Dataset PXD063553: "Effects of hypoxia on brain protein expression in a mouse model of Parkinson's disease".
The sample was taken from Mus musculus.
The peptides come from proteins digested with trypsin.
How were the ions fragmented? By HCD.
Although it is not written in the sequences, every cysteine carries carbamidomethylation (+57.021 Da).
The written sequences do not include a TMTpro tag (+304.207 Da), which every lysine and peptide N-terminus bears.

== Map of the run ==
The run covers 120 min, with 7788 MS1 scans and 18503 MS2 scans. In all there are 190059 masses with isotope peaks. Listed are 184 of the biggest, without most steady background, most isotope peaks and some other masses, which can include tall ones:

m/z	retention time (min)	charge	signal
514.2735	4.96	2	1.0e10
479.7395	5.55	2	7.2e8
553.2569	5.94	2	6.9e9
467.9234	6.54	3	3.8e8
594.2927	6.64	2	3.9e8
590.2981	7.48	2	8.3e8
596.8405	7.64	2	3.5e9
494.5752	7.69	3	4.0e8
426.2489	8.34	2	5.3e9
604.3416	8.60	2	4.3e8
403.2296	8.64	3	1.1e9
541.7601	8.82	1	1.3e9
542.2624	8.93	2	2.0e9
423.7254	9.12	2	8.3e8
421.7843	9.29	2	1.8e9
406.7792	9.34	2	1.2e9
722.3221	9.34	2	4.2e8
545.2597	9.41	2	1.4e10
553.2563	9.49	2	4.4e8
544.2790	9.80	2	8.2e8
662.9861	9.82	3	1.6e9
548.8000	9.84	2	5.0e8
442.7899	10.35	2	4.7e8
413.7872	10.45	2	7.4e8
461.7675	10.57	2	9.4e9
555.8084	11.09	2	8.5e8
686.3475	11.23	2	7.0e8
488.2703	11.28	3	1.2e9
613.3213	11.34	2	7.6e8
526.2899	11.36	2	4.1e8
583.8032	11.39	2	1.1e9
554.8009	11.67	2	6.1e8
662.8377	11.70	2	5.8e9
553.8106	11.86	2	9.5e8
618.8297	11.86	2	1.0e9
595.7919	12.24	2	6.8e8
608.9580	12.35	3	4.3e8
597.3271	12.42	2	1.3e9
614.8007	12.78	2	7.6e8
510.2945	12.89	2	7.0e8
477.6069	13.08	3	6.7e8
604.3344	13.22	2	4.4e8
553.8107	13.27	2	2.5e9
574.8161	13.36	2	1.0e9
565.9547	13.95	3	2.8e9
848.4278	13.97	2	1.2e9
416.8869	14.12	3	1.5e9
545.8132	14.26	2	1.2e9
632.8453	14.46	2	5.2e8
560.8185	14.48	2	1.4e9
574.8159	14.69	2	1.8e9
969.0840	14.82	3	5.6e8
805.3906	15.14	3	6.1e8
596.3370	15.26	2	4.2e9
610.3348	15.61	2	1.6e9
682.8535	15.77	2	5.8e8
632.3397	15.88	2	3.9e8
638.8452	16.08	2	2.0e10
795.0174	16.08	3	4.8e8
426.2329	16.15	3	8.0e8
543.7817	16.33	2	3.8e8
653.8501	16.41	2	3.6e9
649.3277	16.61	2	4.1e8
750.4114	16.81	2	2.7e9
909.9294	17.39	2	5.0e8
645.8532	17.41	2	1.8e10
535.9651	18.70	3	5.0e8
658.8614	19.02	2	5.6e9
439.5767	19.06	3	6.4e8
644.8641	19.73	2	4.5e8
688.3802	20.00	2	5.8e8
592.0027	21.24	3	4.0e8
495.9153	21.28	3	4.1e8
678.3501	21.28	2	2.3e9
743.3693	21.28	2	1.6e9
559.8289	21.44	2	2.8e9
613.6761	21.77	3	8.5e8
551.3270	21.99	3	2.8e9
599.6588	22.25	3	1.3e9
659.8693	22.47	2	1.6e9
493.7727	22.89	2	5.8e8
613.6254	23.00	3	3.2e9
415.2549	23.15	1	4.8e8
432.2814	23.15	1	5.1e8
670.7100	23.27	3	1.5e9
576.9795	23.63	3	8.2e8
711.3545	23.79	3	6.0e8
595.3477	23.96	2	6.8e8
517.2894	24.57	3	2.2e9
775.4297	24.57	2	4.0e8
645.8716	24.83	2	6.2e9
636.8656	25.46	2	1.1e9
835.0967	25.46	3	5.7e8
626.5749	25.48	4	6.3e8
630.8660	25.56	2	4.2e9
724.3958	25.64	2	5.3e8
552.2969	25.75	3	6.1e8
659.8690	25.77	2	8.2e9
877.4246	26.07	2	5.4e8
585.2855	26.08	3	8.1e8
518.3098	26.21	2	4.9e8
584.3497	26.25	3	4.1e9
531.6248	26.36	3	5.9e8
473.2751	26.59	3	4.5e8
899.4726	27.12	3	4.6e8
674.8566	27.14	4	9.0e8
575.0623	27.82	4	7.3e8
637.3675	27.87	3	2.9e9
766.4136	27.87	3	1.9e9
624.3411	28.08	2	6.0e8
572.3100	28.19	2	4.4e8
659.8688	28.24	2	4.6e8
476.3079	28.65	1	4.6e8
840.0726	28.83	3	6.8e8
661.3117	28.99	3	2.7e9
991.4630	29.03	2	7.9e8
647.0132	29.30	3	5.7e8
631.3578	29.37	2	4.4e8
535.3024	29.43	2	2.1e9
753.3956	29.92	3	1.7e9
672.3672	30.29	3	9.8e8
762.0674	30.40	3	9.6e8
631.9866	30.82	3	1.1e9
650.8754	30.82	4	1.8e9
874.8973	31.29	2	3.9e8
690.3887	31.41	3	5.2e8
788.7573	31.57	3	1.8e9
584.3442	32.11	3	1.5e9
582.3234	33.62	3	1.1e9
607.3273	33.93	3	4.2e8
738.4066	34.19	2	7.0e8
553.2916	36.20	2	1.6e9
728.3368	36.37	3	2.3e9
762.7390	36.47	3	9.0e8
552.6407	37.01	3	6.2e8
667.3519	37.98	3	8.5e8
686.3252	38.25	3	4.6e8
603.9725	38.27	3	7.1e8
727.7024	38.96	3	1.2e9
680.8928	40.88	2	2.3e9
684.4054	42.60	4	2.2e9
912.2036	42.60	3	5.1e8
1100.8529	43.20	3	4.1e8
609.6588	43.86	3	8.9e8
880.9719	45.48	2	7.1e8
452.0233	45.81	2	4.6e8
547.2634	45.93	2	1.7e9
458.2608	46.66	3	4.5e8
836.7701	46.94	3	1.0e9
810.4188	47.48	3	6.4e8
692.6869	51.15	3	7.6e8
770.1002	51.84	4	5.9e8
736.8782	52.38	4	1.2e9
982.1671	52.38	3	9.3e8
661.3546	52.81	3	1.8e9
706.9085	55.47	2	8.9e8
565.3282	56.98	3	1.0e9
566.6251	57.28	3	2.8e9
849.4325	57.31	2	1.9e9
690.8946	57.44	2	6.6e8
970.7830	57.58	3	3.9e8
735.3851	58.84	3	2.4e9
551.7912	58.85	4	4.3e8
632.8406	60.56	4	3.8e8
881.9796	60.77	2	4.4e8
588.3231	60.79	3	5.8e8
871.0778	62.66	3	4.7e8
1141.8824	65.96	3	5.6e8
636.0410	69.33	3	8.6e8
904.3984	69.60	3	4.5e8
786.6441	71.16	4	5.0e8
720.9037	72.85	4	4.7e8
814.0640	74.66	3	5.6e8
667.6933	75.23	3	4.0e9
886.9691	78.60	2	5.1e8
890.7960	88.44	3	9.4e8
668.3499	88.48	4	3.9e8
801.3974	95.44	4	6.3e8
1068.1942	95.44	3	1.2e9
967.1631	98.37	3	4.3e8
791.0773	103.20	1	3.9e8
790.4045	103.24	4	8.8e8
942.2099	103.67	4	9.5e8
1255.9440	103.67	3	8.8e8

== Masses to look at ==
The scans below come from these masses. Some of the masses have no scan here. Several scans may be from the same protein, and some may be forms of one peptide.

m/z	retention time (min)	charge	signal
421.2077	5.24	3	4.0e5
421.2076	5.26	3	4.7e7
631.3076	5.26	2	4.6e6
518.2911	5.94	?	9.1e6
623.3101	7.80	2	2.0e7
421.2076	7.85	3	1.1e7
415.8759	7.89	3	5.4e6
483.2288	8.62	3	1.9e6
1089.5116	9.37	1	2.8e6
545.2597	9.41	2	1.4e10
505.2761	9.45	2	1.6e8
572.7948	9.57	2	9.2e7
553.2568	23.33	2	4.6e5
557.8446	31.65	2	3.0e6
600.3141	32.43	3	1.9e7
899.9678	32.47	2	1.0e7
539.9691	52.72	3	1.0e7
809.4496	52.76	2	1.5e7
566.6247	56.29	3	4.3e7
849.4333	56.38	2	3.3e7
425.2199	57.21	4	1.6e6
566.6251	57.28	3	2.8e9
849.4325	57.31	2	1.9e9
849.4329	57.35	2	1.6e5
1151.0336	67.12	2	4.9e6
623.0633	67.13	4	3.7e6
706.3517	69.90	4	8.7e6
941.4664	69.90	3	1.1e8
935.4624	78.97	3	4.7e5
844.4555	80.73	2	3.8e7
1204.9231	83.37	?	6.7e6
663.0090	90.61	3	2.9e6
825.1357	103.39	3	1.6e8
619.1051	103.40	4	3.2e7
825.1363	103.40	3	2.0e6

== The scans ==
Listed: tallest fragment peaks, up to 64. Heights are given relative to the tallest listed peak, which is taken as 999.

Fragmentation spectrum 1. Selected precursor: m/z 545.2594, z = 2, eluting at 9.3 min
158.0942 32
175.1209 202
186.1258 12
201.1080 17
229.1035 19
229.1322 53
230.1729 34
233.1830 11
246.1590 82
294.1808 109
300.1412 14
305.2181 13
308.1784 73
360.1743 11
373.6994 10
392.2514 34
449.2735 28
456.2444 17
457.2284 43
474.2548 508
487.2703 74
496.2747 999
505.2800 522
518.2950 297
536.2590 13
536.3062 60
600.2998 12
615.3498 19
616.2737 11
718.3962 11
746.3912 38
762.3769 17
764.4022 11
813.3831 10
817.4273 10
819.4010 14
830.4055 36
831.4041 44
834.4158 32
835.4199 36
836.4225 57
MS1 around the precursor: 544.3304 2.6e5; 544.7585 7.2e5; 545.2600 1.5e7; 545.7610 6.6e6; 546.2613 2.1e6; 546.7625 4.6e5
Labelled peaks:
m/z 175.1209: y1
m/z 246.1590: y2
m/z 474.2548: y4
m/z 392.2514: b1
m/z 449.2735: b2
m/z 616.2737: b3
m/z 158.0942: y1-NH3
m/z 229.1322: y2-NH3
m/z 360.1743: y3-NH3
m/z 456.2444: y4-H2O
m/z 457.2284: y4-NH3
m/z 600.2998: y6-H3PO4
m/z 518.2950: b3-H3PO4
m/z 615.3498: b4-H3PO4
m/z 746.3912: b5-H3PO4
m/z 817.4273: b6-H3PO4
m/z 496.2747: precursor-H3PO4++
m/z 536.2590: precursor-H2O++
m/z 201.1080: internal PM-CO
m/z 229.1035: internal PM
m/z 300.1412: internal PMA
m/z 305.2181: intact tag
Proposed sequence: SGS[+79.9663]PMAR
Confidence: confident, 99%

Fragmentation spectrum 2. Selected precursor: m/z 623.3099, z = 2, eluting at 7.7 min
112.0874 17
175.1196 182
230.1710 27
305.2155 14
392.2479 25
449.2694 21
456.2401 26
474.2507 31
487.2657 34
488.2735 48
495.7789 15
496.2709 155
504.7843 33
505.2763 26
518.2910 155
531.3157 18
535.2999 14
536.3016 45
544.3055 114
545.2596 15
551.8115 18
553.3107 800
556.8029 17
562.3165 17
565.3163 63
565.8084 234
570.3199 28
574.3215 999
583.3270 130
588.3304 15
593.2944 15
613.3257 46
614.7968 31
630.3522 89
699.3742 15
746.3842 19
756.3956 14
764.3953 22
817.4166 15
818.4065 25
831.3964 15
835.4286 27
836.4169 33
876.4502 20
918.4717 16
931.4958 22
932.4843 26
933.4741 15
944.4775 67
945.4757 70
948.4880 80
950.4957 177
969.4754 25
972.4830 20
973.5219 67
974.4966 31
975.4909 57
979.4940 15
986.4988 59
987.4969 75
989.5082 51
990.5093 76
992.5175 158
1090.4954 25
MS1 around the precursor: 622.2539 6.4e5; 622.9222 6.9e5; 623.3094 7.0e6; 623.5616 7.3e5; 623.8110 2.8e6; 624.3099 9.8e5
Relative to scan 1, the neutral mass is about 156.10 Da heavier. Shared peaks include scan 1's b1, b2 and y1. Shifted by that mass: that scan's y4 to 630.3522 (y5 here).
Labelled peaks:
m/z 175.1196: y1
m/z 630.3522: y5
m/z 392.2479: b1
m/z 449.2694: b2
m/z 613.3257: y5-NH3
m/z 699.3742: y6-H3PO4
m/z 756.3956: y7-H3PO4
m/z 518.2910: b3-H3PO4
m/z 746.3842: b5-H3PO4
m/z 817.4166: b6-H3PO4
m/z 973.5219: b7-H3PO4
m/z 487.2657: b7-H3PO4++
m/z 574.3215: precursor-H3PO4++
m/z 614.7968: precursor-NH3++
m/z 456.2401: internal PMAR
m/z 112.0874: imm(R-NH3)
m/z 305.2155: intact tag
Proposed sequence: SGS[+79.9663]PMARR
Confidence: confident, 99%

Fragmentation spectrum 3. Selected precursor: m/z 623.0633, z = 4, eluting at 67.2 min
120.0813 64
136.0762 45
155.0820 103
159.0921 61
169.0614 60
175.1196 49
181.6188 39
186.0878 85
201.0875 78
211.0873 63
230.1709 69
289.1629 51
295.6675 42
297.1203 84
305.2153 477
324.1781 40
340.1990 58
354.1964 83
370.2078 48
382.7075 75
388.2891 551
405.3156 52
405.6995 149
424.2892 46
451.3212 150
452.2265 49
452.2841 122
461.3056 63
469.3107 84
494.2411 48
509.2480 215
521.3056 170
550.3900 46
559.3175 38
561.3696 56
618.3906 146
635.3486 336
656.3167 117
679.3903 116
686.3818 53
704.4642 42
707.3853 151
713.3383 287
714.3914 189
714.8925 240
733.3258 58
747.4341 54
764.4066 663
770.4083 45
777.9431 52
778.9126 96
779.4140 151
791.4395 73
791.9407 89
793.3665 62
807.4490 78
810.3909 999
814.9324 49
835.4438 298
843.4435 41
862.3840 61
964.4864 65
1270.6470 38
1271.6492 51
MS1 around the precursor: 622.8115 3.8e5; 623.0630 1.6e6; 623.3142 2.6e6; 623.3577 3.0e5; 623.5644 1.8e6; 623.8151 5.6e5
Labelled peaks:
m/z 175.1196: y1
m/z 289.1629: y3
m/z 452.2265: y4
m/z 509.2480: y5
m/z 656.3167: y6
m/z 713.3383: y7
m/z 810.3909: y8
m/z 405.6995: y8++
m/z 714.3914: y11++
m/z 778.9126: y12++
m/z 452.2841: b1
m/z 862.3840: b4
m/z 793.3665: y8-NH3
m/z 521.3056: b2-H3PO4
m/z 707.3853: b3-H3PO4
m/z 764.4066: b4-H3PO4
m/z 835.4438: b5-H3PO4
m/z 964.4864: b6-H3PO4
m/z 791.4395: b9-H3PO4++
m/z 424.2892: a1
m/z 155.0820: internal PG
m/z 186.0878: internal GQ
m/z 201.0875: internal AE
m/z 561.3696: internal QK
m/z 618.3906: internal GQK
m/z 747.4341: internal EGQK
m/z 120.0813: imm(F)
m/z 136.0762: imm(Y)
m/z 159.0921: imm(W)
m/z 305.2153: intact tag
m/z 714.8925: y11++ isotope
m/z 779.4140: y12++ isotope
m/z 791.9407: b9-H3PO4++ isotope
Proposed sequence: FS[+79.9663]WGAEGQKPGFGYGGR
Confidence: confident, 99%

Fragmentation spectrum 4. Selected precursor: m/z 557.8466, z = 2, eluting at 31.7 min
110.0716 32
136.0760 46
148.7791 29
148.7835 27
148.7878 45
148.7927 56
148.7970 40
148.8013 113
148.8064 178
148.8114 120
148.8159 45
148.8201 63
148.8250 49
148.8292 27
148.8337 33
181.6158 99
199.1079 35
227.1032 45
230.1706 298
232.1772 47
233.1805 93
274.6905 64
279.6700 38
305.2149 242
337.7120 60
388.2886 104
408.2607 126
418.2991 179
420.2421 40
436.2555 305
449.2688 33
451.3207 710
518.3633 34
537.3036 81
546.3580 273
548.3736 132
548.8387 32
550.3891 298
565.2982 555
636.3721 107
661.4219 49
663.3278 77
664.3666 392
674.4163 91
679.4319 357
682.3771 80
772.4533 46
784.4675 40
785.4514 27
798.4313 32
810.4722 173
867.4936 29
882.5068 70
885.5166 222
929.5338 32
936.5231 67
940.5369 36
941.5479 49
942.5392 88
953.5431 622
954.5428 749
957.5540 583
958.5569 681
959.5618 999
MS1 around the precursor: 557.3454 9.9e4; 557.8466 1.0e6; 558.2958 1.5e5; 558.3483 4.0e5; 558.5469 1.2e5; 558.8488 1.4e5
Labelled peaks: none made
Proposed sequence: unassigned

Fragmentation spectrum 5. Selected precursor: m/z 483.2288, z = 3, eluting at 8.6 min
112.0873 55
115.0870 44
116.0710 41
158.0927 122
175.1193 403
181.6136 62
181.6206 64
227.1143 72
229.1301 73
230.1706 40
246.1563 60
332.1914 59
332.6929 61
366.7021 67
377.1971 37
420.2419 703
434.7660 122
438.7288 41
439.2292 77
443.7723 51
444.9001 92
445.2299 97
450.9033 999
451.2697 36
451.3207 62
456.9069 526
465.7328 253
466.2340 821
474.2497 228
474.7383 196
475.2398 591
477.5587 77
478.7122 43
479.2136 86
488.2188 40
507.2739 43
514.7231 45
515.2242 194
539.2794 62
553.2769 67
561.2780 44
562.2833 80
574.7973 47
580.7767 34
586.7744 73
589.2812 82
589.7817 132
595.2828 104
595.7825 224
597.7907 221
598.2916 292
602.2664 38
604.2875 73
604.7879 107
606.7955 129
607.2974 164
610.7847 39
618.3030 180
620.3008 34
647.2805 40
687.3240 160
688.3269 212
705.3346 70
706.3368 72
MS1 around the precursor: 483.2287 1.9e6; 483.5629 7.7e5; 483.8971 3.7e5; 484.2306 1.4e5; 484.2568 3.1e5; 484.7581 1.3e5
Compared with scan 1, this peptide measures about 358.16 Da heavier. Shared peaks include that scan's y1, y2 and y4.
Labelled peaks:
m/z 175.1193: y1
m/z 246.1563: y2
m/z 377.1971: y3
m/z 474.2497: y4
m/z 561.2780: y5
m/z 618.3030: y6
m/z 514.7231: y9++
m/z 420.2419: b1
m/z 507.2739: b2
m/z 332.1914: b3++
m/z 158.0927: y1-NH3
m/z 229.1301: y2-NH3
m/z 687.3240: y7-H3PO4
m/z 465.7328: y9-H3PO4++
m/z 366.7021: b4-H3PO4++
m/z 438.7288: b6-H3PO4++
m/z 478.7122: b6-H2O++
m/z 112.0873: imm(R-NH3)
Proposed sequence: DSRS[+79.9663]GSPMAR
Confidence: confident, 98%

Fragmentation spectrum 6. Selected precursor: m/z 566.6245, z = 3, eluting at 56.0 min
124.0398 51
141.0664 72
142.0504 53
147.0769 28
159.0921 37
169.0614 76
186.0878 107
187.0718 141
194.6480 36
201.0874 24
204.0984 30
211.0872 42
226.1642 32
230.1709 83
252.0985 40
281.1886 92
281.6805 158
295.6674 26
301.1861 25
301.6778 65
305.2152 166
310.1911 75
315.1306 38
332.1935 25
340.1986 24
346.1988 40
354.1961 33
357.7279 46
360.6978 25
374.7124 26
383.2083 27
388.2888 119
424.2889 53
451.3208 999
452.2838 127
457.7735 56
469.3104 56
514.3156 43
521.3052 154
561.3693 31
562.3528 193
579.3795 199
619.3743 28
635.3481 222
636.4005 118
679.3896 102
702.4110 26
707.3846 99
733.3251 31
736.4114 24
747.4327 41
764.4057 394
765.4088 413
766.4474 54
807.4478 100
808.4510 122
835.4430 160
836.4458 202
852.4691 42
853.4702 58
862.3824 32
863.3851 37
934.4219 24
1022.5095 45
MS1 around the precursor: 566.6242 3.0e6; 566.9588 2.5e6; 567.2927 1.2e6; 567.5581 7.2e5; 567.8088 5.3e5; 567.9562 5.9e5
Labelled peaks:
m/z 451.3208: y1
m/z 226.1642: y1++
m/z 579.3795: y2
m/z 636.4005: y3
m/z 452.2838: b1
m/z 862.3824: b4
m/z 561.3693: y2-H2O
m/z 562.3528: y2-NH3
m/z 281.6805: y2-NH3++
m/z 619.3743: y3-NH3
m/z 310.1911: y3-NH3++
m/z 747.4327: y4-H2O
m/z 374.7124: y4-NH3++
m/z 521.3052: b2-H3PO4
m/z 707.3846: b3-H3PO4
m/z 764.4057: b4-H3PO4
m/z 835.4430: b5-H3PO4
m/z 424.2889: a1
m/z 169.0614: internal EG-H2O
m/z 186.0878: internal GQ
m/z 187.0718: internal EG
m/z 201.0874: internal AE
m/z 315.1306: internal EGQ
m/z 159.0921: imm(W)
m/z 305.2152: intact tag
Proposed sequence: FS[+79.9663]WGAEGQK
Confidence: confident, 99%

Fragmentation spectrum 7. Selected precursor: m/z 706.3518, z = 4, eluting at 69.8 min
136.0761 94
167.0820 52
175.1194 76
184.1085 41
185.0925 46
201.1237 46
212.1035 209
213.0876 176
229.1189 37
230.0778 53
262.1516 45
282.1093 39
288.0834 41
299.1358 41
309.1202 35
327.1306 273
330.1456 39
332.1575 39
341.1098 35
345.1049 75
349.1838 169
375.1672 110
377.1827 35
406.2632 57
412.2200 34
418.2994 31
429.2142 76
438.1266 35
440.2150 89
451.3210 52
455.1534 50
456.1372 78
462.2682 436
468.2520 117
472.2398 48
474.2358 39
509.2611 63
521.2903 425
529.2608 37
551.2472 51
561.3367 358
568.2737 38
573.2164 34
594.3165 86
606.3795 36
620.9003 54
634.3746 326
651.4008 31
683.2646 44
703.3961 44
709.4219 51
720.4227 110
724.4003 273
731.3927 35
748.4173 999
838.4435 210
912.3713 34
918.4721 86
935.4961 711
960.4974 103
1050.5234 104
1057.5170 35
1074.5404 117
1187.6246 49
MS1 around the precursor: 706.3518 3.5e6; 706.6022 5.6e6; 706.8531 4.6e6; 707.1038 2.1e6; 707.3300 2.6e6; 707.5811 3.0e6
Labelled peaks:
m/z 175.1194: y1
m/z 262.1516: y2
m/z 349.1838: y3
m/z 462.2682: y4
m/z 561.3367: y5
m/z 724.4003: y6
m/z 838.4435: y7
m/z 935.4961: y8
m/z 468.2520: y8++
m/z 1050.5234: y9
m/z 406.2632: b1
m/z 521.2903: b2
m/z 634.3746: b3
m/z 748.4173: b4
m/z 960.4974: b6
m/z 1074.5404: b7
m/z 1187.6246: b8
m/z 332.1575: y3-NH3
m/z 918.4721: y8-NH3
m/z 731.3927: b4-NH3
m/z 1057.5170: b7-NH3
m/z 606.3795: a3
m/z 720.4227: a4
m/z 184.1085: internal NP-CO
m/z 185.0925: internal PD-CO
m/z 201.1237: internal LS
m/z 212.1035: internal NP
m/z 213.0876: internal PD
m/z 229.1189: internal DL
m/z 230.0778: internal DN
m/z 288.0834: internal GDD
m/z 327.1306: internal NPD
m/z 345.1049: internal GGDD
m/z 375.1672: internal PNY
m/z 377.1827: internal NYV
m/z 440.2150: internal DLNP
m/z 474.2358: internal PNYV
m/z 568.2737: internal PDNLQ
m/z 136.0761: imm(Y)
Proposed sequence: TDLNPDNLQGGDDLDPNYVLSSR
Confidence: confident, 99%

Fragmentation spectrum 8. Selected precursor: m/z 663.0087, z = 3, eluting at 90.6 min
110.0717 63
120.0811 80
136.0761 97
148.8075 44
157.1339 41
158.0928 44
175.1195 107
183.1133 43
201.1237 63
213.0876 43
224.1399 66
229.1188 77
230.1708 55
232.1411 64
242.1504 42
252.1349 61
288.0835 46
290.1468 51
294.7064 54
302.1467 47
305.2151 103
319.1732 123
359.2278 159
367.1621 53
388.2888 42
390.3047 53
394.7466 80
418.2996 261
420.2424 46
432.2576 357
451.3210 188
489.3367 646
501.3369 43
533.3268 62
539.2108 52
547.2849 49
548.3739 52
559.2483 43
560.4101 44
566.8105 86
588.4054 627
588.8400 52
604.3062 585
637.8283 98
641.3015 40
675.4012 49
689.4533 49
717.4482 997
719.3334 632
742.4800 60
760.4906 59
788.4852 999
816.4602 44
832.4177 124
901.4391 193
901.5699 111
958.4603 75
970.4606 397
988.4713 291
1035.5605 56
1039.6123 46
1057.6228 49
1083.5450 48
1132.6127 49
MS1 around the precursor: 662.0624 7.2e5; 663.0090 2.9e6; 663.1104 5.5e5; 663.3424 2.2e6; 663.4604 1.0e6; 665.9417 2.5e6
Labelled peaks:
m/z 175.1195: y1
m/z 232.1411: y2
m/z 319.1732: y3
m/z 432.2576: y4
m/z 547.2849: y5
m/z 604.3062: y6
m/z 719.3334: y7
m/z 832.4177: y8
m/z 418.2996: b1
m/z 489.3367: b2
m/z 588.4054: b3
m/z 717.4482: b4
m/z 788.4852: b5
m/z 901.5699: b6
m/z 158.0928: y1-NH3
m/z 302.1467: y3-NH3
m/z 901.4391: y9-H3PO4
m/z 988.4713: y10-H3PO4
m/z 1057.6228: b8-H3PO4
m/z 390.3047: a1
m/z 560.4101: a3
m/z 689.4533: a4
m/z 760.4906: a5
m/z 183.1133: internal LS-H2O
m/z 201.1237: internal LS
m/z 229.1188: internal VE
m/z 288.0835: internal DGD
m/z 305.2151: intact tag
Proposed sequence: LAVEALSS[+79.9663]LDGDLSGR
Confidence: probable, 90%
Close rivals: LAVEALS[+79.9663]SLDGDLSGR, unlikely, 10%
Same sequence; the site is what is uncertain.

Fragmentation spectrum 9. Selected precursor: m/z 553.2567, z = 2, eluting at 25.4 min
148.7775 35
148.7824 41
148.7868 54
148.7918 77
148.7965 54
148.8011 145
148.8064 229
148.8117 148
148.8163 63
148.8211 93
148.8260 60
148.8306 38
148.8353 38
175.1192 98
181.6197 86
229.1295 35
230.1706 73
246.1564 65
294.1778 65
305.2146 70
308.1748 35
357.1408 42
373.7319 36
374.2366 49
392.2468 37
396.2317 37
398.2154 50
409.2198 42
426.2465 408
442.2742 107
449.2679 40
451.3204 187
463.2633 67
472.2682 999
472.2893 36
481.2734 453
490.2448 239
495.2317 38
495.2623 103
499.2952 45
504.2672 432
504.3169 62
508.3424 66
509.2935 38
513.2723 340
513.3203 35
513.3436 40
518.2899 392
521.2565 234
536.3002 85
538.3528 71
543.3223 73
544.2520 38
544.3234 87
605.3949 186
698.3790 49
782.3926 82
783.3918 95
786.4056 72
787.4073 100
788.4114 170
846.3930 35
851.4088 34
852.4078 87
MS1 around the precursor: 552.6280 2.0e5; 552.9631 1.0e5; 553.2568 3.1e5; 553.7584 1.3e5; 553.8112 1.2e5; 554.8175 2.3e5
Relative to scan 1, this peptide measures about 15.99 Da heavier. Shared peaks include that scan's b1, b2, y1 and y2. Moved by the same mass: that scan's y4 to 490.2448.
Labelled peaks:
m/z 175.1192: y1
m/z 246.1564: y2
m/z 490.2448: y4
m/z 392.2468: b1
m/z 449.2679: b2
m/z 229.1295: y2-NH3
m/z 426.2465: y4-CH4SO
m/z 518.2899: b3-H3PO4
m/z 504.2672: precursor-H3PO4++
m/z 521.2565: precursor-CH4SO++
m/z 544.2520: precursor-H2O++
m/z 305.2146: intact tag
Proposed sequence: SGS[+79.9663]PM[+15.9949]AR
Confidence: confident, 99%

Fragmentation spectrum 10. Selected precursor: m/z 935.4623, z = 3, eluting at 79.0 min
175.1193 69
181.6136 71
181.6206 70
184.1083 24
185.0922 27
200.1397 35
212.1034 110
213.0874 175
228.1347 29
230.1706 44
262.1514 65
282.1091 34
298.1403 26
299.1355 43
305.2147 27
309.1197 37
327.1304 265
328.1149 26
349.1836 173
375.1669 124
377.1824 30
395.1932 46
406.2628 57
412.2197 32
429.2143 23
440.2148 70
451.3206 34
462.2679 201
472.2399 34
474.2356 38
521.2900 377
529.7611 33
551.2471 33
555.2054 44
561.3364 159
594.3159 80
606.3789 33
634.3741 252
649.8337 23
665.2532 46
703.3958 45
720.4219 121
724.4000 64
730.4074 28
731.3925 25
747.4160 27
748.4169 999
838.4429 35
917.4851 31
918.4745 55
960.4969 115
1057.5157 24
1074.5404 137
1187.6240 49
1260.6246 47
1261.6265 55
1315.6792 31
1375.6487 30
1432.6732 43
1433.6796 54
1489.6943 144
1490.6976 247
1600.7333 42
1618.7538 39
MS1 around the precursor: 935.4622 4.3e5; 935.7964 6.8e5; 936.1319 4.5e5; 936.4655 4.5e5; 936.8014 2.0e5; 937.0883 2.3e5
Labelled peaks:
m/z 175.1193: y1
m/z 262.1514: y2
m/z 349.1836: y3
m/z 462.2679: y4
m/z 561.3364: y5
m/z 724.4000: y6
m/z 838.4429: y7
m/z 1260.6246: y11
m/z 1375.6487: y12
m/z 1432.6732: y13
m/z 1489.6943: y14
m/z 406.2628: b1
m/z 521.2900: b2
m/z 634.3741: b3
m/z 748.4169: b4
m/z 960.4969: b6
m/z 1074.5404: b7
m/z 1187.6240: b8
m/z 1315.6792: b9
m/z 917.4851: y8-H2O
m/z 918.4745: y8-NH3
m/z 1600.7333: y15-NH3
m/z 730.4074: b4-H2O
m/z 731.3925: b4-NH3
m/z 1057.5157: b7-NH3
m/z 606.3789: a3
m/z 720.4219: a4
m/z 184.1083: internal NP-CO
m/z 185.0922: internal PD-CO
m/z 200.1397: internal LN-CO
m/z 212.1034: internal NP
m/z 213.0874: internal PD
m/z 228.1347: internal LN
m/z 309.1197: internal D[-18.0106]PN
m/z 327.1304: internal NPD
m/z 375.1669: internal PNY
m/z 377.1824: internal NYV
m/z 440.2148: internal DLNP
m/z 474.2356: internal PNYV
m/z 305.2147: intact tag
m/z 1261.6265: y11 isotope
m/z 1433.6796: y13 isotope
m/z 1490.6976: y14 isotope
Proposed sequence: TDLNPDNLQGGDDLD[-18.0106]PNYVLSSR
Confidence: possible, 45%
Close rivals: TDLNPDNLQGGDD[-18.0106]LDPNYVLSSR, possible, 40%
Same sequence; the site is what is uncertain.

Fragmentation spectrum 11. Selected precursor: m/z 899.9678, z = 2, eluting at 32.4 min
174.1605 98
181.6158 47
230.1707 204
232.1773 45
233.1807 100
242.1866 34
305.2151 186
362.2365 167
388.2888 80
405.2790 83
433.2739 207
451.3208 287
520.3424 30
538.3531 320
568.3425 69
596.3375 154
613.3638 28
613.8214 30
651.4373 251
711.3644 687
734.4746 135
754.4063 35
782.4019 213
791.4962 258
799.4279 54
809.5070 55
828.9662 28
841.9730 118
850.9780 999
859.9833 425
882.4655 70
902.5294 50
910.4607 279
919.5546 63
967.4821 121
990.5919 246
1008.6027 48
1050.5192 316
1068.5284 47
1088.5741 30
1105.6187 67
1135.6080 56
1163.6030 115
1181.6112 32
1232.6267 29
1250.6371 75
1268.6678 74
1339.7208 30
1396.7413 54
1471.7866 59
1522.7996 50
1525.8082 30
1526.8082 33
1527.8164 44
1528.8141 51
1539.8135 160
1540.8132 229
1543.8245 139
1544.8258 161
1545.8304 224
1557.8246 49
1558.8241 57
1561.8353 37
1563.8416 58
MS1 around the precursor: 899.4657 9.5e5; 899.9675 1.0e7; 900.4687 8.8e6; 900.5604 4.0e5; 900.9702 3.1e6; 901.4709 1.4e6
Labelled peaks:
m/z 451.3208: y1
m/z 538.3531: y2
m/z 651.4373: y3
m/z 1088.5741: y7
m/z 362.2365: b1
m/z 433.2739: b2
m/z 596.3375: b3
m/z 711.3644: b4
m/z 782.4019: b5
m/z 910.4607: b6
m/z 967.4821: b7
m/z 520.3424: y2-H2O
m/z 734.4746: y4-H3PO4
m/z 791.4962: y5-H3PO4
m/z 919.5546: y6-H3PO4
m/z 990.5919: y7-H3PO4
m/z 1105.6187: y8-H3PO4
m/z 1339.7208: y10-H3PO4
m/z 1050.5192: b8-H3PO4
m/z 1163.6030: b9-H3PO4
m/z 1250.6371: b10-H3PO4
m/z 405.2790: a2
m/z 568.3425: a3
m/z 754.4063: a5
m/z 882.4655: a6
m/z 850.9780: precursor-H3PO4++
m/z 305.2151: intact tag
Proposed sequence: GAYDAQGT[+79.9663]LSK
Confidence: probable, 95%
Close rivals: GAYDAQGTLS[+79.9663]K, unlikely, 5%
Same sequence; the site is what is uncertain.

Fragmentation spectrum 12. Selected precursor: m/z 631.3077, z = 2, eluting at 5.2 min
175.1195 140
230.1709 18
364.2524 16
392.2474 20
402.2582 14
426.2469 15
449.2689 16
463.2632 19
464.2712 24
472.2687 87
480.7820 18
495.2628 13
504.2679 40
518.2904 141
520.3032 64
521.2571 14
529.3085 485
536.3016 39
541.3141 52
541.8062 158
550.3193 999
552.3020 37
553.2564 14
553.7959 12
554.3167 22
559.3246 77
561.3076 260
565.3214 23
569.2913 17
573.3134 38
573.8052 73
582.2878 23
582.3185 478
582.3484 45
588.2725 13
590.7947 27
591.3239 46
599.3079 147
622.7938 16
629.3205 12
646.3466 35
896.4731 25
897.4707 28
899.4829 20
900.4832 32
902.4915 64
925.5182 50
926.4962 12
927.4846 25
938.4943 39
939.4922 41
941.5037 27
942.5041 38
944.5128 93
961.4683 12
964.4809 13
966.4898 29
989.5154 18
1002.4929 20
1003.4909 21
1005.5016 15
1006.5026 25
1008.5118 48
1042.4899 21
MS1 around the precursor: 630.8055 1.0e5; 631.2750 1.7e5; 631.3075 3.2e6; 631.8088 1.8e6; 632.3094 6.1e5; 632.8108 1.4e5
Compared with scan 2, the neutral mass is about 16.00 Da heavier. Shared peaks include that scan's b1, b2 and y1. Shifted by that mass: that scan's y5 to 646.3466.
Labelled peaks:
m/z 175.1195: y1
m/z 402.2582: y3
m/z 646.3466: y5
m/z 392.2474: b1
m/z 449.2689: b2
m/z 582.3484: y5-CH4SO
m/z 629.3205: y5-NH3
m/z 518.2904: b3-H3PO4
m/z 989.5154: b7-H3PO4
m/z 495.2628: b7-H3PO4++
m/z 364.2524: a1
m/z 588.2725: a3
m/z 582.3185: precursor-H3PO4++
m/z 599.3079: precursor-CH4SO++
m/z 622.7938: precursor-NH3++
Proposed sequence: SGS[+79.9663]PM[+15.9949]ARR
Confidence: confident, 99%

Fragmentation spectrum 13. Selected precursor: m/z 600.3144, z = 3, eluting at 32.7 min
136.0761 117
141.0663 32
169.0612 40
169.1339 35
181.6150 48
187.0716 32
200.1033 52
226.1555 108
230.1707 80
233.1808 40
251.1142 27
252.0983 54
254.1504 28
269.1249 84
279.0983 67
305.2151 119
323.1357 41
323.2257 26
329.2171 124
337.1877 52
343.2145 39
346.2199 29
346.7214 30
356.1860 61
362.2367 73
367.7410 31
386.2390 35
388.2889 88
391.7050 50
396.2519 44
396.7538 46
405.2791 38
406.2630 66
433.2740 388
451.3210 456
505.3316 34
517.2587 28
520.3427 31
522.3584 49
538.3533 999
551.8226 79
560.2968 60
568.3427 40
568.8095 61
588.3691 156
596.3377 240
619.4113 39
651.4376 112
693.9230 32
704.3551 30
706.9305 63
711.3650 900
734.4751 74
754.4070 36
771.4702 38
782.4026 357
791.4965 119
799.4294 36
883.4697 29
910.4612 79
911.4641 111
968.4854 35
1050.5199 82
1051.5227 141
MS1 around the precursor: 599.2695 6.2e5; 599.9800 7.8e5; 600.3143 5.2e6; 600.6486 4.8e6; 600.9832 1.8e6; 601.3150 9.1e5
Same neutral mass as scan 11, in a different charge state and at about the same time. Recurring here: that scan's b2, b3, b4, b5, b6, y1, y2 and y3.
Labelled peaks:
m/z 451.3210: y1
m/z 538.3533: y2
m/z 651.4376: y3
m/z 362.2367: b1
m/z 433.2740: b2
m/z 596.3377: b3
m/z 711.3650: b4
m/z 782.4026: b5
m/z 910.4612: b6
m/z 520.3427: y2-H2O
m/z 734.4751: y4-H3PO4
m/z 367.7410: y4-H3PO4++
m/z 791.4965: y5-H3PO4
m/z 396.2519: y5-H3PO4++
m/z 1050.5199: b8-H3PO4
m/z 405.2791: a2
m/z 568.3427: a3
m/z 754.4070: a5
m/z 187.0716: internal DA
m/z 200.1033: internal AQ
m/z 279.0983: internal YD
m/z 136.0761: imm(Y)
m/z 305.2151: intact tag
m/z 396.7538: y5-H3PO4++ isotope
Proposed sequence: GAYDAQGT[+79.9663]LSK
Confidence: confident, 99%

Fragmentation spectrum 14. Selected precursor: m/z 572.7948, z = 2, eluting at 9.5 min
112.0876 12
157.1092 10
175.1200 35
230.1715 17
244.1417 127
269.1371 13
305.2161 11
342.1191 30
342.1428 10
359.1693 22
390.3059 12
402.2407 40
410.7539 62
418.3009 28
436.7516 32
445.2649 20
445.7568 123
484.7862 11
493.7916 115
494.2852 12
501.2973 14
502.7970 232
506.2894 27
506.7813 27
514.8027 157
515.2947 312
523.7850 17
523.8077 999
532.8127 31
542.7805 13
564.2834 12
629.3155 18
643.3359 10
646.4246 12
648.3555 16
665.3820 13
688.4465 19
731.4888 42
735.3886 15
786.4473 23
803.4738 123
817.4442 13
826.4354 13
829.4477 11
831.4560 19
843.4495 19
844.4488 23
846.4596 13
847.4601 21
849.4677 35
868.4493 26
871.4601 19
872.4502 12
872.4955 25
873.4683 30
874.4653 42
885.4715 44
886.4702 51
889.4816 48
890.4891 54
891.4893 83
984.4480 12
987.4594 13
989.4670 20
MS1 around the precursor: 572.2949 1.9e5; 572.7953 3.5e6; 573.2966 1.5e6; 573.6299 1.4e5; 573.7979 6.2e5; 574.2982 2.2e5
Labelled peaks:
m/z 175.1200: y1
m/z 342.1191: y2
m/z 418.3009: b1
m/z 688.4465: b4
m/z 803.4738: b5
m/z 402.2407: b5++
m/z 157.1092: y1-H2O
m/z 244.1417: y2-H3PO4
m/z 359.1693: y3-H3PO4
m/z 629.3155: y6-H3PO4
m/z 786.4473: b5-NH3
m/z 872.4955: b6-H3PO4
m/z 436.7516: b6-H3PO4++
m/z 390.3059: a1
m/z 523.8077: precursor-H3PO4++
m/z 564.2834: precursor-NH3++
m/z 112.0876: imm(R-NH3)
m/z 305.2161: intact tag
Proposed sequence: LGGRDS[+79.9663]R
Confidence: probable, 95%

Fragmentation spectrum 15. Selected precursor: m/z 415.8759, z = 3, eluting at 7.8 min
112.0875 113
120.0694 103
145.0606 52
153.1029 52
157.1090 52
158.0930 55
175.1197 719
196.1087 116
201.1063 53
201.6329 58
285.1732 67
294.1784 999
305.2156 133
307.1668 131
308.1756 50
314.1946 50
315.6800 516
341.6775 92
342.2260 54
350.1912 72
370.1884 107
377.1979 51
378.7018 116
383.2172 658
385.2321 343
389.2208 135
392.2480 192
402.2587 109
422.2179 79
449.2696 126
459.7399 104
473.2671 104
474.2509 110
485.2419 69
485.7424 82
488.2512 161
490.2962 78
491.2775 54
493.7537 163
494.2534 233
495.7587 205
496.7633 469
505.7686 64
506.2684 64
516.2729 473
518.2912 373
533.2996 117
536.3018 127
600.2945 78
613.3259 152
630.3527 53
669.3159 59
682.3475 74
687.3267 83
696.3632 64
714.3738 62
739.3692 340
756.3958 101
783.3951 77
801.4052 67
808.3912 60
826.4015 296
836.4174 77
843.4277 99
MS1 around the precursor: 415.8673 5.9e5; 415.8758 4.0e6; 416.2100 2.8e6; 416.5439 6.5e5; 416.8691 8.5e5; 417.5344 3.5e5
The same neutral mass as scan 2, in a different charge state and at about the same time. The peaks in common include that scan's b1, b2, y1 and y5.
Labelled peaks:
m/z 175.1197: y1
m/z 402.2587: y3
m/z 201.6329: y3++
m/z 533.2996: y4
m/z 630.3527: y5
m/z 315.6800: y5++
m/z 392.2480: b1
m/z 449.2696: b2
m/z 157.1090: y1-H2O
m/z 158.0930: y1-NH3
m/z 314.1946: y2-NH3
m/z 385.2321: y3-NH3
m/z 516.2729: y4-NH3
m/z 613.3259: y5-NH3
m/z 307.1668: y5-NH3++
m/z 350.1912: y6-H3PO4++
m/z 756.3958: y7-H3PO4
m/z 378.7018: y7-H3PO4++
m/z 518.2912: b3-H3PO4
m/z 383.2172: precursor-H3PO4+++
m/z 112.0875: imm(R-NH3)
m/z 305.2156: intact tag
Proposed sequence: SGS[+79.9663]PMARR
Confidence: confident, 99%

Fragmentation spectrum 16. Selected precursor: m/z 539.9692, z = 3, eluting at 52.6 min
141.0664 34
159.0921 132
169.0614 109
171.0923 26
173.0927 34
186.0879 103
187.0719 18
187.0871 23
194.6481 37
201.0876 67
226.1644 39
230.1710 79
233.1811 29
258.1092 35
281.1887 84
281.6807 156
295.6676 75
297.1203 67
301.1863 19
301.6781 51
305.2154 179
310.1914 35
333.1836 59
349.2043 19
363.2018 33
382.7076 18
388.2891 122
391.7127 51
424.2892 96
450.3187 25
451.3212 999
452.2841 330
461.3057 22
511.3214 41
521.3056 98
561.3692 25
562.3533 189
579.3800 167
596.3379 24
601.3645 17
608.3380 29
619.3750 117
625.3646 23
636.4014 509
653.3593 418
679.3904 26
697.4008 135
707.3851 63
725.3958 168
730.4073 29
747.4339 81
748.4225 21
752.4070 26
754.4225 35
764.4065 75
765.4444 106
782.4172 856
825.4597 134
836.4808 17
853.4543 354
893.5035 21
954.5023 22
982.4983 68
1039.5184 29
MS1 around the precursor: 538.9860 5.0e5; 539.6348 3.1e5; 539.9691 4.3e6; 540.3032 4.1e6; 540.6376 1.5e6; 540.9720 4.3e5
Compared with scan 6, this peptide measures about 79.97 Da lighter. Recurring here: that scan's b1, y1, y1++, y2 and y3. Moved by the same mass: that scan's b4 to 782.4172.
Labelled peaks:
m/z 451.3212: y1
m/z 226.1644: y1++
m/z 579.3800: y2
m/z 636.4014: y3
m/z 765.4444: y4
m/z 836.4808: y5
m/z 893.5035: y6
m/z 452.2841: b1
m/z 725.3958: b3
m/z 782.4172: b4
m/z 853.4543: b5
m/z 982.4983: b6
m/z 1039.5184: b7
m/z 561.3692: y2-H2O
m/z 562.3533: y2-NH3
m/z 281.6807: y2-NH3++
m/z 619.3750: y3-NH3
m/z 310.1914: y3-NH3++
m/z 747.4339: y4-H2O
m/z 748.4225: y4-NH3
m/z 521.3056: b2-H2O
m/z 707.3851: b3-H2O
m/z 764.4065: b4-H2O
m/z 424.2892: a1
m/z 511.3214: a2
m/z 697.4008: a3
m/z 754.4225: a4
m/z 825.4597: a5
m/z 954.5023: a6
m/z 169.0614: internal EG-H2O
m/z 173.0927: internal AE-CO
m/z 186.0879: internal GQ
m/z 187.0719: internal EG
m/z 201.0876: internal AE
m/z 258.1092: internal GAE
m/z 159.0921: imm(W)
m/z 305.2154: intact tag
Proposed sequence: FSWGAEGQK
Confidence: confident, 99%

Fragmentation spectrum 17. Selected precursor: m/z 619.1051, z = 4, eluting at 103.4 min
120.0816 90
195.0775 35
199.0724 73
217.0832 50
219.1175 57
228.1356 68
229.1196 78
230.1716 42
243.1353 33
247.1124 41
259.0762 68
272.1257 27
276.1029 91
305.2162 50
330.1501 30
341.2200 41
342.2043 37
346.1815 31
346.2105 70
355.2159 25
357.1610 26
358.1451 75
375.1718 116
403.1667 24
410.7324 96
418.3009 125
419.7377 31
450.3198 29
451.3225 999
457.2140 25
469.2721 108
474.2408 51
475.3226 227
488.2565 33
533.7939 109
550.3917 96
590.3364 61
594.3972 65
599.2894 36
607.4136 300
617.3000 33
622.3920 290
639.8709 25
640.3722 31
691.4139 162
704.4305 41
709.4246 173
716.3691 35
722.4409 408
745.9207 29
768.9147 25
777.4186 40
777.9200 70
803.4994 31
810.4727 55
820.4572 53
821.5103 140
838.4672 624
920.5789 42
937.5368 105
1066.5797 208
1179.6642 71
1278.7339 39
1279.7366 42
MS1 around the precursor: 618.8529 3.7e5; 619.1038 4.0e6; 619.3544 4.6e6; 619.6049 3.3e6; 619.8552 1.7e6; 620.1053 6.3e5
Labelled peaks:
m/z 451.3225: y1
m/z 550.3917: y2
m/z 607.4136: y3
m/z 722.4409: y4
m/z 821.5103: y5
m/z 920.5789: y6
m/z 418.3009: b1
m/z 475.3226: b2
m/z 622.3920: b3
m/z 709.4246: b4
m/z 838.4672: b5
m/z 937.5368: b6
m/z 1066.5797: b7
m/z 1179.6642: b8
m/z 1278.7339: b9
m/z 704.4305: y4-H2O
m/z 803.4994: y5-H2O
m/z 691.4139: b4-H2O
m/z 820.4572: b5-H2O
m/z 594.3972: a3
m/z 810.4727: a5
m/z 199.0724: internal SE-H2O
m/z 217.0832: internal SE
m/z 219.1175: internal M[+15.9949]V-CO
m/z 228.1356: internal VQ
m/z 229.1196: internal EV
m/z 243.1353: internal EL
m/z 247.1124: internal M[+15.9949]V
m/z 272.1257: internal VDG
m/z 276.1029: internal QM[+15.9949]
m/z 341.2200: internal LVQ
m/z 342.2043: internal VEL
m/z 346.1815: internal M[+15.9949]VV
m/z 375.1718: internal VQM[+15.9949]
m/z 474.2408: internal VQM[+15.9949]V
m/z 488.2565: internal LVQM[+15.9949]
m/z 120.0816: imm(F)
m/z 305.2162: intact tag
m/z 1279.7366: b9 isotope
Proposed sequence: LGFSEVELVQM[+15.9949]VVDGVK
Confidence: confident, 99%

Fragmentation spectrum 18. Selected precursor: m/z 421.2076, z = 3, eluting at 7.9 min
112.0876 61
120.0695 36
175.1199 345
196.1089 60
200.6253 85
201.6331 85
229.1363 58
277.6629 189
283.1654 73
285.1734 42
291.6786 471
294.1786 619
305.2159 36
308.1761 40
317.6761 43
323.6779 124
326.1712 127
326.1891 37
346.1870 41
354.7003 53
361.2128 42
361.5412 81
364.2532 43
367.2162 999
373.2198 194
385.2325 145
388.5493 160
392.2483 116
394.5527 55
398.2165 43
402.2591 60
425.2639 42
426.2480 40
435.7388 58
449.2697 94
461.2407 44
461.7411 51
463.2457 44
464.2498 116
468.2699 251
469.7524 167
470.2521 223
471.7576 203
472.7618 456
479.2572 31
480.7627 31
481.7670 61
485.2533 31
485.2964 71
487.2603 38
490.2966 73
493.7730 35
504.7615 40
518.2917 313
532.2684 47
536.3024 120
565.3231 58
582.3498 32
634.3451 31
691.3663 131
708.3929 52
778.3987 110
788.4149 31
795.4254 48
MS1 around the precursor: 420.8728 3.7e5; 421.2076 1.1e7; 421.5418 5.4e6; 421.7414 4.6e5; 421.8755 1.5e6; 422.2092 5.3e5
The same neutral mass as scan 12, in a different charge state, but 3 min later. The peaks in common include scan 12's b1, b2, y1 and y3.
Labelled peaks:
m/z 175.1199: y1
m/z 402.2591: y3
m/z 201.6331: y3++
m/z 323.6779: y5++
m/z 392.2483: b1
m/z 449.2697: b2
m/z 385.2325: y3-NH3
m/z 485.2964: y4-CH4SO
m/z 532.2684: y4-NH3
m/z 582.3498: y5-CH4SO
m/z 291.6786: y5-CH4SO++
m/z 518.2917: b3-H3PO4
m/z 364.2532: a1
m/z 388.5493: precursor-H3PO4+++
m/z 112.0876: imm(R-NH3)
m/z 305.2159: intact tag
Proposed sequence: SGS[+79.9663]PM[+15.9949]ARR
Confidence: confident, 99%

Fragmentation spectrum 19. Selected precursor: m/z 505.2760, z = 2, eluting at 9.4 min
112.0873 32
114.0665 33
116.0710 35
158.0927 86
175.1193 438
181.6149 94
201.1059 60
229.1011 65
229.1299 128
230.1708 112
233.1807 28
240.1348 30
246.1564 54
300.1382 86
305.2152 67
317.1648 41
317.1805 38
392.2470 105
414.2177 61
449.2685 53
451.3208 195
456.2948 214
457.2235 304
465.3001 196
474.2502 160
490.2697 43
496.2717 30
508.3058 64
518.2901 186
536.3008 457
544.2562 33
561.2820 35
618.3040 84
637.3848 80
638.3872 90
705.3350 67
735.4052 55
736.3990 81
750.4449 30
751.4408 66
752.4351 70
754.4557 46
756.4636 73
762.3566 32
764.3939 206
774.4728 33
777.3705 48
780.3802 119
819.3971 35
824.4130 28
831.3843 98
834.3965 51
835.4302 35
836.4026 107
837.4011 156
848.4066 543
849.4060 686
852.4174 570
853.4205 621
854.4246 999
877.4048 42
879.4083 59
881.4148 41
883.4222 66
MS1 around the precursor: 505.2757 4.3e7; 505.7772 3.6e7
Against scan 1, this peptide measures about 79.97 Da lighter. Shared peaks include scan 1's b1, b2, y1, y2 and y4. Moved by the same mass: scan 1's b3 to 536.3008.
Labelled peaks:
m/z 175.1193: y1
m/z 246.1564: y2
m/z 474.2502: y4
m/z 561.2820: y5
m/z 618.3040: y6
m/z 392.2470: b1
m/z 449.2685: b2
m/z 536.3008: b3
m/z 764.3939: b5
m/z 835.4302: b6
m/z 158.0927: y1-NH3
m/z 229.1299: y2-NH3
m/z 457.2235: y4-NH3
m/z 544.2562: y5-NH3
m/z 518.2901: b3-H2O
m/z 508.3058: a3
m/z 736.3990: a5
m/z 496.2717: precursor-H2O++
m/z 300.1382: internal PMA
m/z 112.0873: imm(R-NH3)
m/z 305.2152: intact tag
Proposed sequence: SGSPMAR
Confidence: confident, 99%

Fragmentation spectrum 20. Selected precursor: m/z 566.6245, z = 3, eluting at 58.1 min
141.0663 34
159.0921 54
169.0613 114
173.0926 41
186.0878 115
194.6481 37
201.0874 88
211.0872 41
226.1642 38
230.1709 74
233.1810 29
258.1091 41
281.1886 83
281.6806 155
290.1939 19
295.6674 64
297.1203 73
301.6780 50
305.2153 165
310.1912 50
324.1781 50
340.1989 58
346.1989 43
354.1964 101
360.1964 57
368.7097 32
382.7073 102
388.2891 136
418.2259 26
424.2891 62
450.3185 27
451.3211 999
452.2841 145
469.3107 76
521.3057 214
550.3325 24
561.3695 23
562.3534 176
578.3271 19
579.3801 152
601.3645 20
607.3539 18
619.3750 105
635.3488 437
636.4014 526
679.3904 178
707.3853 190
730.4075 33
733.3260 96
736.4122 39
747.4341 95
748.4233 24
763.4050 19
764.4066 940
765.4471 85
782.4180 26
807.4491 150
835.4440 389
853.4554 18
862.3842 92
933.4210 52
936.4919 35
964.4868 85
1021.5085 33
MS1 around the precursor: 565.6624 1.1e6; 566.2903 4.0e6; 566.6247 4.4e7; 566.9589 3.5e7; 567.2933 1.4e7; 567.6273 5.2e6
The same precursor as scan 6, but 2 min later. Shared peaks include scan 6's b1, b4, y1, y1++, y2 and y3.
Labelled peaks:
m/z 451.3211: y1
m/z 226.1642: y1++
m/z 579.3801: y2
m/z 290.1939: y2++
m/z 636.4014: y3
m/z 765.4471: y4
m/z 452.2841: b1
m/z 862.3842: b4
m/z 933.4210: b5
m/z 561.3695: y2-H2O
m/z 562.3534: y2-NH3
m/z 281.6806: y2-NH3++
m/z 619.3750: y3-NH3
m/z 310.1912: y3-NH3++
m/z 747.4341: y4-H2O
m/z 748.4233: y4-NH3
m/z 521.3057: b2-H3PO4
m/z 707.3853: b3-H3PO4
m/z 764.4066: b4-H3PO4
m/z 835.4440: b5-H3PO4
m/z 964.4868: b6-H3PO4
m/z 1021.5085: b7-H3PO4
m/z 424.2891: a1
m/z 173.0926: internal AE-CO
m/z 186.0878: internal GQ
m/z 201.0874: internal AE
m/z 258.1091: internal GAE
m/z 159.0921: imm(W)
m/z 305.2153: intact tag
Proposed sequence: FS[+79.9663]WGAEGQK
Confidence: confident, 99%

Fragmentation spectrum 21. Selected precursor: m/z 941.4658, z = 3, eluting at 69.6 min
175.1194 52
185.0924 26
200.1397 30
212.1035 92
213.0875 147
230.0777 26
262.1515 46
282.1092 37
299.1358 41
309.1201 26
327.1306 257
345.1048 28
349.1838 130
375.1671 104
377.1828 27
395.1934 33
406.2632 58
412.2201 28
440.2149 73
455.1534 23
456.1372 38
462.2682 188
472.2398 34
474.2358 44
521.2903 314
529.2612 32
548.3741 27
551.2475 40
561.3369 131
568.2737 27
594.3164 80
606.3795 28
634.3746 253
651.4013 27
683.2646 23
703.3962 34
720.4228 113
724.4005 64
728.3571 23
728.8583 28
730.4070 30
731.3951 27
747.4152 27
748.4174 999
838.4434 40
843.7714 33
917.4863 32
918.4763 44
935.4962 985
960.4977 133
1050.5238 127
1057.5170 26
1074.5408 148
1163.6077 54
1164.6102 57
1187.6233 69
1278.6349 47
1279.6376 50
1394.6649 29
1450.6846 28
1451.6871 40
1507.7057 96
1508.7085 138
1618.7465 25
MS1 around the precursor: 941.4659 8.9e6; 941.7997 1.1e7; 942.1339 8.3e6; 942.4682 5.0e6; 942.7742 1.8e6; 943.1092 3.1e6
The same neutral mass as scan 7, at another charge and at about the same time. Shared peaks include scan 7's y2, y3, y4, y5, y6, y7, y8 and y9.
Labelled peaks:
m/z 175.1194: y1
m/z 262.1515: y2
m/z 349.1838: y3
m/z 462.2682: y4
m/z 561.3369: y5
m/z 724.4005: y6
m/z 838.4434: y7
m/z 935.4962: y8
m/z 1050.5238: y9
m/z 1163.6077: y10
m/z 1278.6349: y11
m/z 1450.6846: y13
m/z 1507.7057: y14
m/z 406.2632: b1
m/z 521.2903: b2
m/z 634.3746: b3
m/z 748.4174: b4
m/z 960.4977: b6
m/z 1074.5408: b7
m/z 1187.6233: b8
m/z 917.4863: y8-H2O
m/z 918.4763: y8-NH3
m/z 1618.7465: y15-NH3
m/z 730.4070: b4-H2O
m/z 731.3951: b4-NH3
m/z 1057.5170: b7-NH3
m/z 606.3795: a3
m/z 720.4228: a4
m/z 185.0924: internal PD-CO
m/z 212.1035: internal NP
m/z 213.0875: internal PD
m/z 230.0777: internal DN
m/z 327.1306: internal NPD
m/z 345.1048: internal GGDD
m/z 375.1671: internal PNY
m/z 377.1828: internal NYV
m/z 440.2149: internal DLNP
m/z 474.2358: internal PNYV
m/z 568.2737: internal PDNLQ
m/z 1164.6102: y10 isotope
m/z 1279.6376: y11 isotope
m/z 1451.6871: y13 isotope
m/z 1508.7085: y14 isotope
Proposed sequence: TDLNPDNLQGGDDLDPNYVLSSR
Confidence: confident, 99%

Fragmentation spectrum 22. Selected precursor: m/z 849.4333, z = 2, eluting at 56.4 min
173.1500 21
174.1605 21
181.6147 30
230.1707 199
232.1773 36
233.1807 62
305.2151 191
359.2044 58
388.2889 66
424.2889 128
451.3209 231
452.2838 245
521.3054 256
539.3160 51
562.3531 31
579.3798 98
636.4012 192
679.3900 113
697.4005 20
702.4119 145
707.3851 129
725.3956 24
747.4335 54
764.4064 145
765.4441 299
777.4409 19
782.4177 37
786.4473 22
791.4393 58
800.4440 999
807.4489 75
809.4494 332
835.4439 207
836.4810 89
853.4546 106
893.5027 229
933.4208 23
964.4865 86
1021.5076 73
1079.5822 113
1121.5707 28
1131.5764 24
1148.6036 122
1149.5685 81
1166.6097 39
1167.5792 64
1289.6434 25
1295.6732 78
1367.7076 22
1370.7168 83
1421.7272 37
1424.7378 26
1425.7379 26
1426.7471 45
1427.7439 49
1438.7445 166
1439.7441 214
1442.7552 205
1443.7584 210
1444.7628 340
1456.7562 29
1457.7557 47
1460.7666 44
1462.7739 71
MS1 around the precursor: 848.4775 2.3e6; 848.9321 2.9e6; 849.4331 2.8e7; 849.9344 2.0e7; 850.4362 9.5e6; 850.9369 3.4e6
Same neutral mass as scan 6, in a different charge state and at about the same time. The peaks in common include scan 6's b1, y1, y2 and y3.
Labelled peaks:
m/z 451.3209: y1
m/z 579.3798: y2
m/z 636.4012: y3
m/z 765.4441: y4
m/z 836.4810: y5
m/z 893.5027: y6
m/z 1079.5822: y7
m/z 452.2838: b1
m/z 933.4208: b5
m/z 562.3531: y2-NH3
m/z 747.4335: y4-H2O
m/z 1148.6036: y8-H3PO4
m/z 521.3054: b2-H3PO4
m/z 707.3851: b3-H3PO4
m/z 764.4064: b4-H3PO4
m/z 835.4439: b5-H3PO4
m/z 964.4865: b6-H3PO4
m/z 1021.5076: b7-H3PO4
m/z 1149.5685: b8-H3PO4
m/z 424.2889: a1
m/z 800.4440: precursor-H3PO4++
m/z 305.2151: intact tag
Proposed sequence: FS[+79.9663]WGAEGQK
Confidence: confident, 99%

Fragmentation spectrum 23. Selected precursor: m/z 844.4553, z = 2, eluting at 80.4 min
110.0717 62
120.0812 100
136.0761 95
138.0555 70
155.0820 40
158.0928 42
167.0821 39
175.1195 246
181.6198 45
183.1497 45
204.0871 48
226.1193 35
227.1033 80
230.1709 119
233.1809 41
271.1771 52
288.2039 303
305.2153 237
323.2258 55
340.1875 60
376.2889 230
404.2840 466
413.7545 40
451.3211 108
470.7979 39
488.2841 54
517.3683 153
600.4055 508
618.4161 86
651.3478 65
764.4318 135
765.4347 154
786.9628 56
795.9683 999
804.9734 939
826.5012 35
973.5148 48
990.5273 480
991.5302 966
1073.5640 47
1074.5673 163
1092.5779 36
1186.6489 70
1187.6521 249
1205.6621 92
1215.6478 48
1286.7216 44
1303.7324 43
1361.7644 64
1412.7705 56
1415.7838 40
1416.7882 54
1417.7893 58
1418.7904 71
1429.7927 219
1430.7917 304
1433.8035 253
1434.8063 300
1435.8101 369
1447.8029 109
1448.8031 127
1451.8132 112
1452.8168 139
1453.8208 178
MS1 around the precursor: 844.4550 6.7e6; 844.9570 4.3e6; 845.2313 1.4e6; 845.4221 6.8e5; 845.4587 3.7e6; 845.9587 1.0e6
Labelled peaks:
m/z 175.1195: y1
m/z 288.2039: y2
m/z 488.2841: y4
m/z 651.3478: y5
m/z 764.4318: y6
m/z 990.5273: y8
m/z 404.2840: b1
m/z 517.3683: b2
m/z 158.0928: y1-NH3
m/z 271.1771: y2-NH3
m/z 1073.5640: y9-H3PO4
m/z 1186.6489: y10-H3PO4
m/z 600.4055: b3-H3PO4
m/z 826.5012: b5-H3PO4
m/z 376.2889: a1
m/z 340.1875: internal PEL
m/z 136.0761: imm(Y)
m/z 305.2153: intact tag
Proposed sequence: VLT[+79.9663]PELYAELR
Confidence: confident, 99%

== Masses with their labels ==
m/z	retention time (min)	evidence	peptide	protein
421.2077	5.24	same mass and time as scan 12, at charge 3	SGS[+79.9663]PM[+15.9949]ARR	Mbp (or a close relative)
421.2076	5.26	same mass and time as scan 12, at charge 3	SGS[+79.9663]PM[+15.9949]ARR	Mbp (or a close relative)
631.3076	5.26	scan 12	SGS[+79.9663]PM[+15.9949]ARR	Mbp (or a close relative)
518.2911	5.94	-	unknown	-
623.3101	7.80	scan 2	SGS[+79.9663]PMARR	Mbp (or a close relative)
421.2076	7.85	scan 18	SGS[+79.9663]PM[+15.9949]ARR	Mbp (or a close relative)
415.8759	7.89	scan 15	SGS[+79.9663]PMARR	Mbp (or a close relative)
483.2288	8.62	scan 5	DSRS[+79.9663]GSPMAR	Mbp (or a close relative)
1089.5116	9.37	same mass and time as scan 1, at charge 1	SGS[+79.9663]PMAR	Mbp (or a close relative)
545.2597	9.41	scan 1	SGS[+79.9663]PMAR	Mbp (or a close relative)
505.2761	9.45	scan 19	SGSPMAR	Mbp (or a close relative)
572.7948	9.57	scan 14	LGGRDS[+79.9663]R	Mbp (or a close relative)
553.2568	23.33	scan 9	SGS[+79.9663]PM[+15.9949]AR	Mbp (or a close relative)
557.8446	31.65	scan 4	unknown	-
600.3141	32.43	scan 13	GAYDAQGT[+79.9663]LSK	Mbp (or a close relative)
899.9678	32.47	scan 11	GAYDAQGT[+79.9663]LSK (site uncertain)	Mbp (or a close relative)
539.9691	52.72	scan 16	FSWGAEGQK	Mbp (or a close relative)
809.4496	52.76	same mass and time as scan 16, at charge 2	FSWGAEGQK	Mbp (or a close relative)
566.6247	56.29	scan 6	FS[+79.9663]WGAEGQK	Mbp (or a close relative)
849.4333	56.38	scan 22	FS[+79.9663]WGAEGQK	Mbp (or a close relative)
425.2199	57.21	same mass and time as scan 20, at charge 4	FS[+79.9663]WGAEGQK	Mbp (or a close relative)
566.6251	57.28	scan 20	FS[+79.9663]WGAEGQK	Mbp (or a close relative)
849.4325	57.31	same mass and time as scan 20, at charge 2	FS[+79.9663]WGAEGQK	Mbp (or a close relative)
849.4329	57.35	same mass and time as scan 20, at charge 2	FS[+79.9663]WGAEGQK	Mbp (or a close relative)
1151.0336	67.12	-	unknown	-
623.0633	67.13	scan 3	FS[+79.9663]WGAEGQKPGFGYGGR	Mbp (or a close relative)
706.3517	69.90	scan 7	TDLNPDNLQGGDDLDPNYVLSSR	Ckb
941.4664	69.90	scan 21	TDLNPDNLQGGDDLDPNYVLSSR	Ckb
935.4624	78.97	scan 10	TDLNPDNLQGGDDLD[-18.0106]PNYVLSSR (site uncertain)	Ckb
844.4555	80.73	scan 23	VLT[+79.9663]PELYAELR	Ckb
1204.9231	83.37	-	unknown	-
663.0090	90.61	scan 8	LAVEALSS[+79.9663]LDGDLSGR (site uncertain)	Ckb
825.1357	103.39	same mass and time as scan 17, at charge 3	LGFSEVELVQM[+15.9949]VVDGVK	Ckb
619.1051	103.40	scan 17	LGFSEVELVQM[+15.9949]VVDGVK	Ckb
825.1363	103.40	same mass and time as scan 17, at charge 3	LGFSEVELVQM[+15.9949]VVDGVK	Ckb

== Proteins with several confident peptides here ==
- Scans 1, 2, 3, 5, 6, 9, 11, 12, 13, 14, 15, 16, 18, 19, 20 and 22: 7 peptides of Isoform 4 of Myelin basic protein (Mbp, P04370-4). These scans cover residues 138-154, 167-177 and 181-195 of its 195 residues. Each could also come from a close relative.
- Scans 7, 8, 10, 17, 21 and 23: 4 peptides of Creatine kinase B-type (Ckb, Q04447). These scans cover residues 33-43, 108-130, 157-172 and 342-358 of its 381 residues.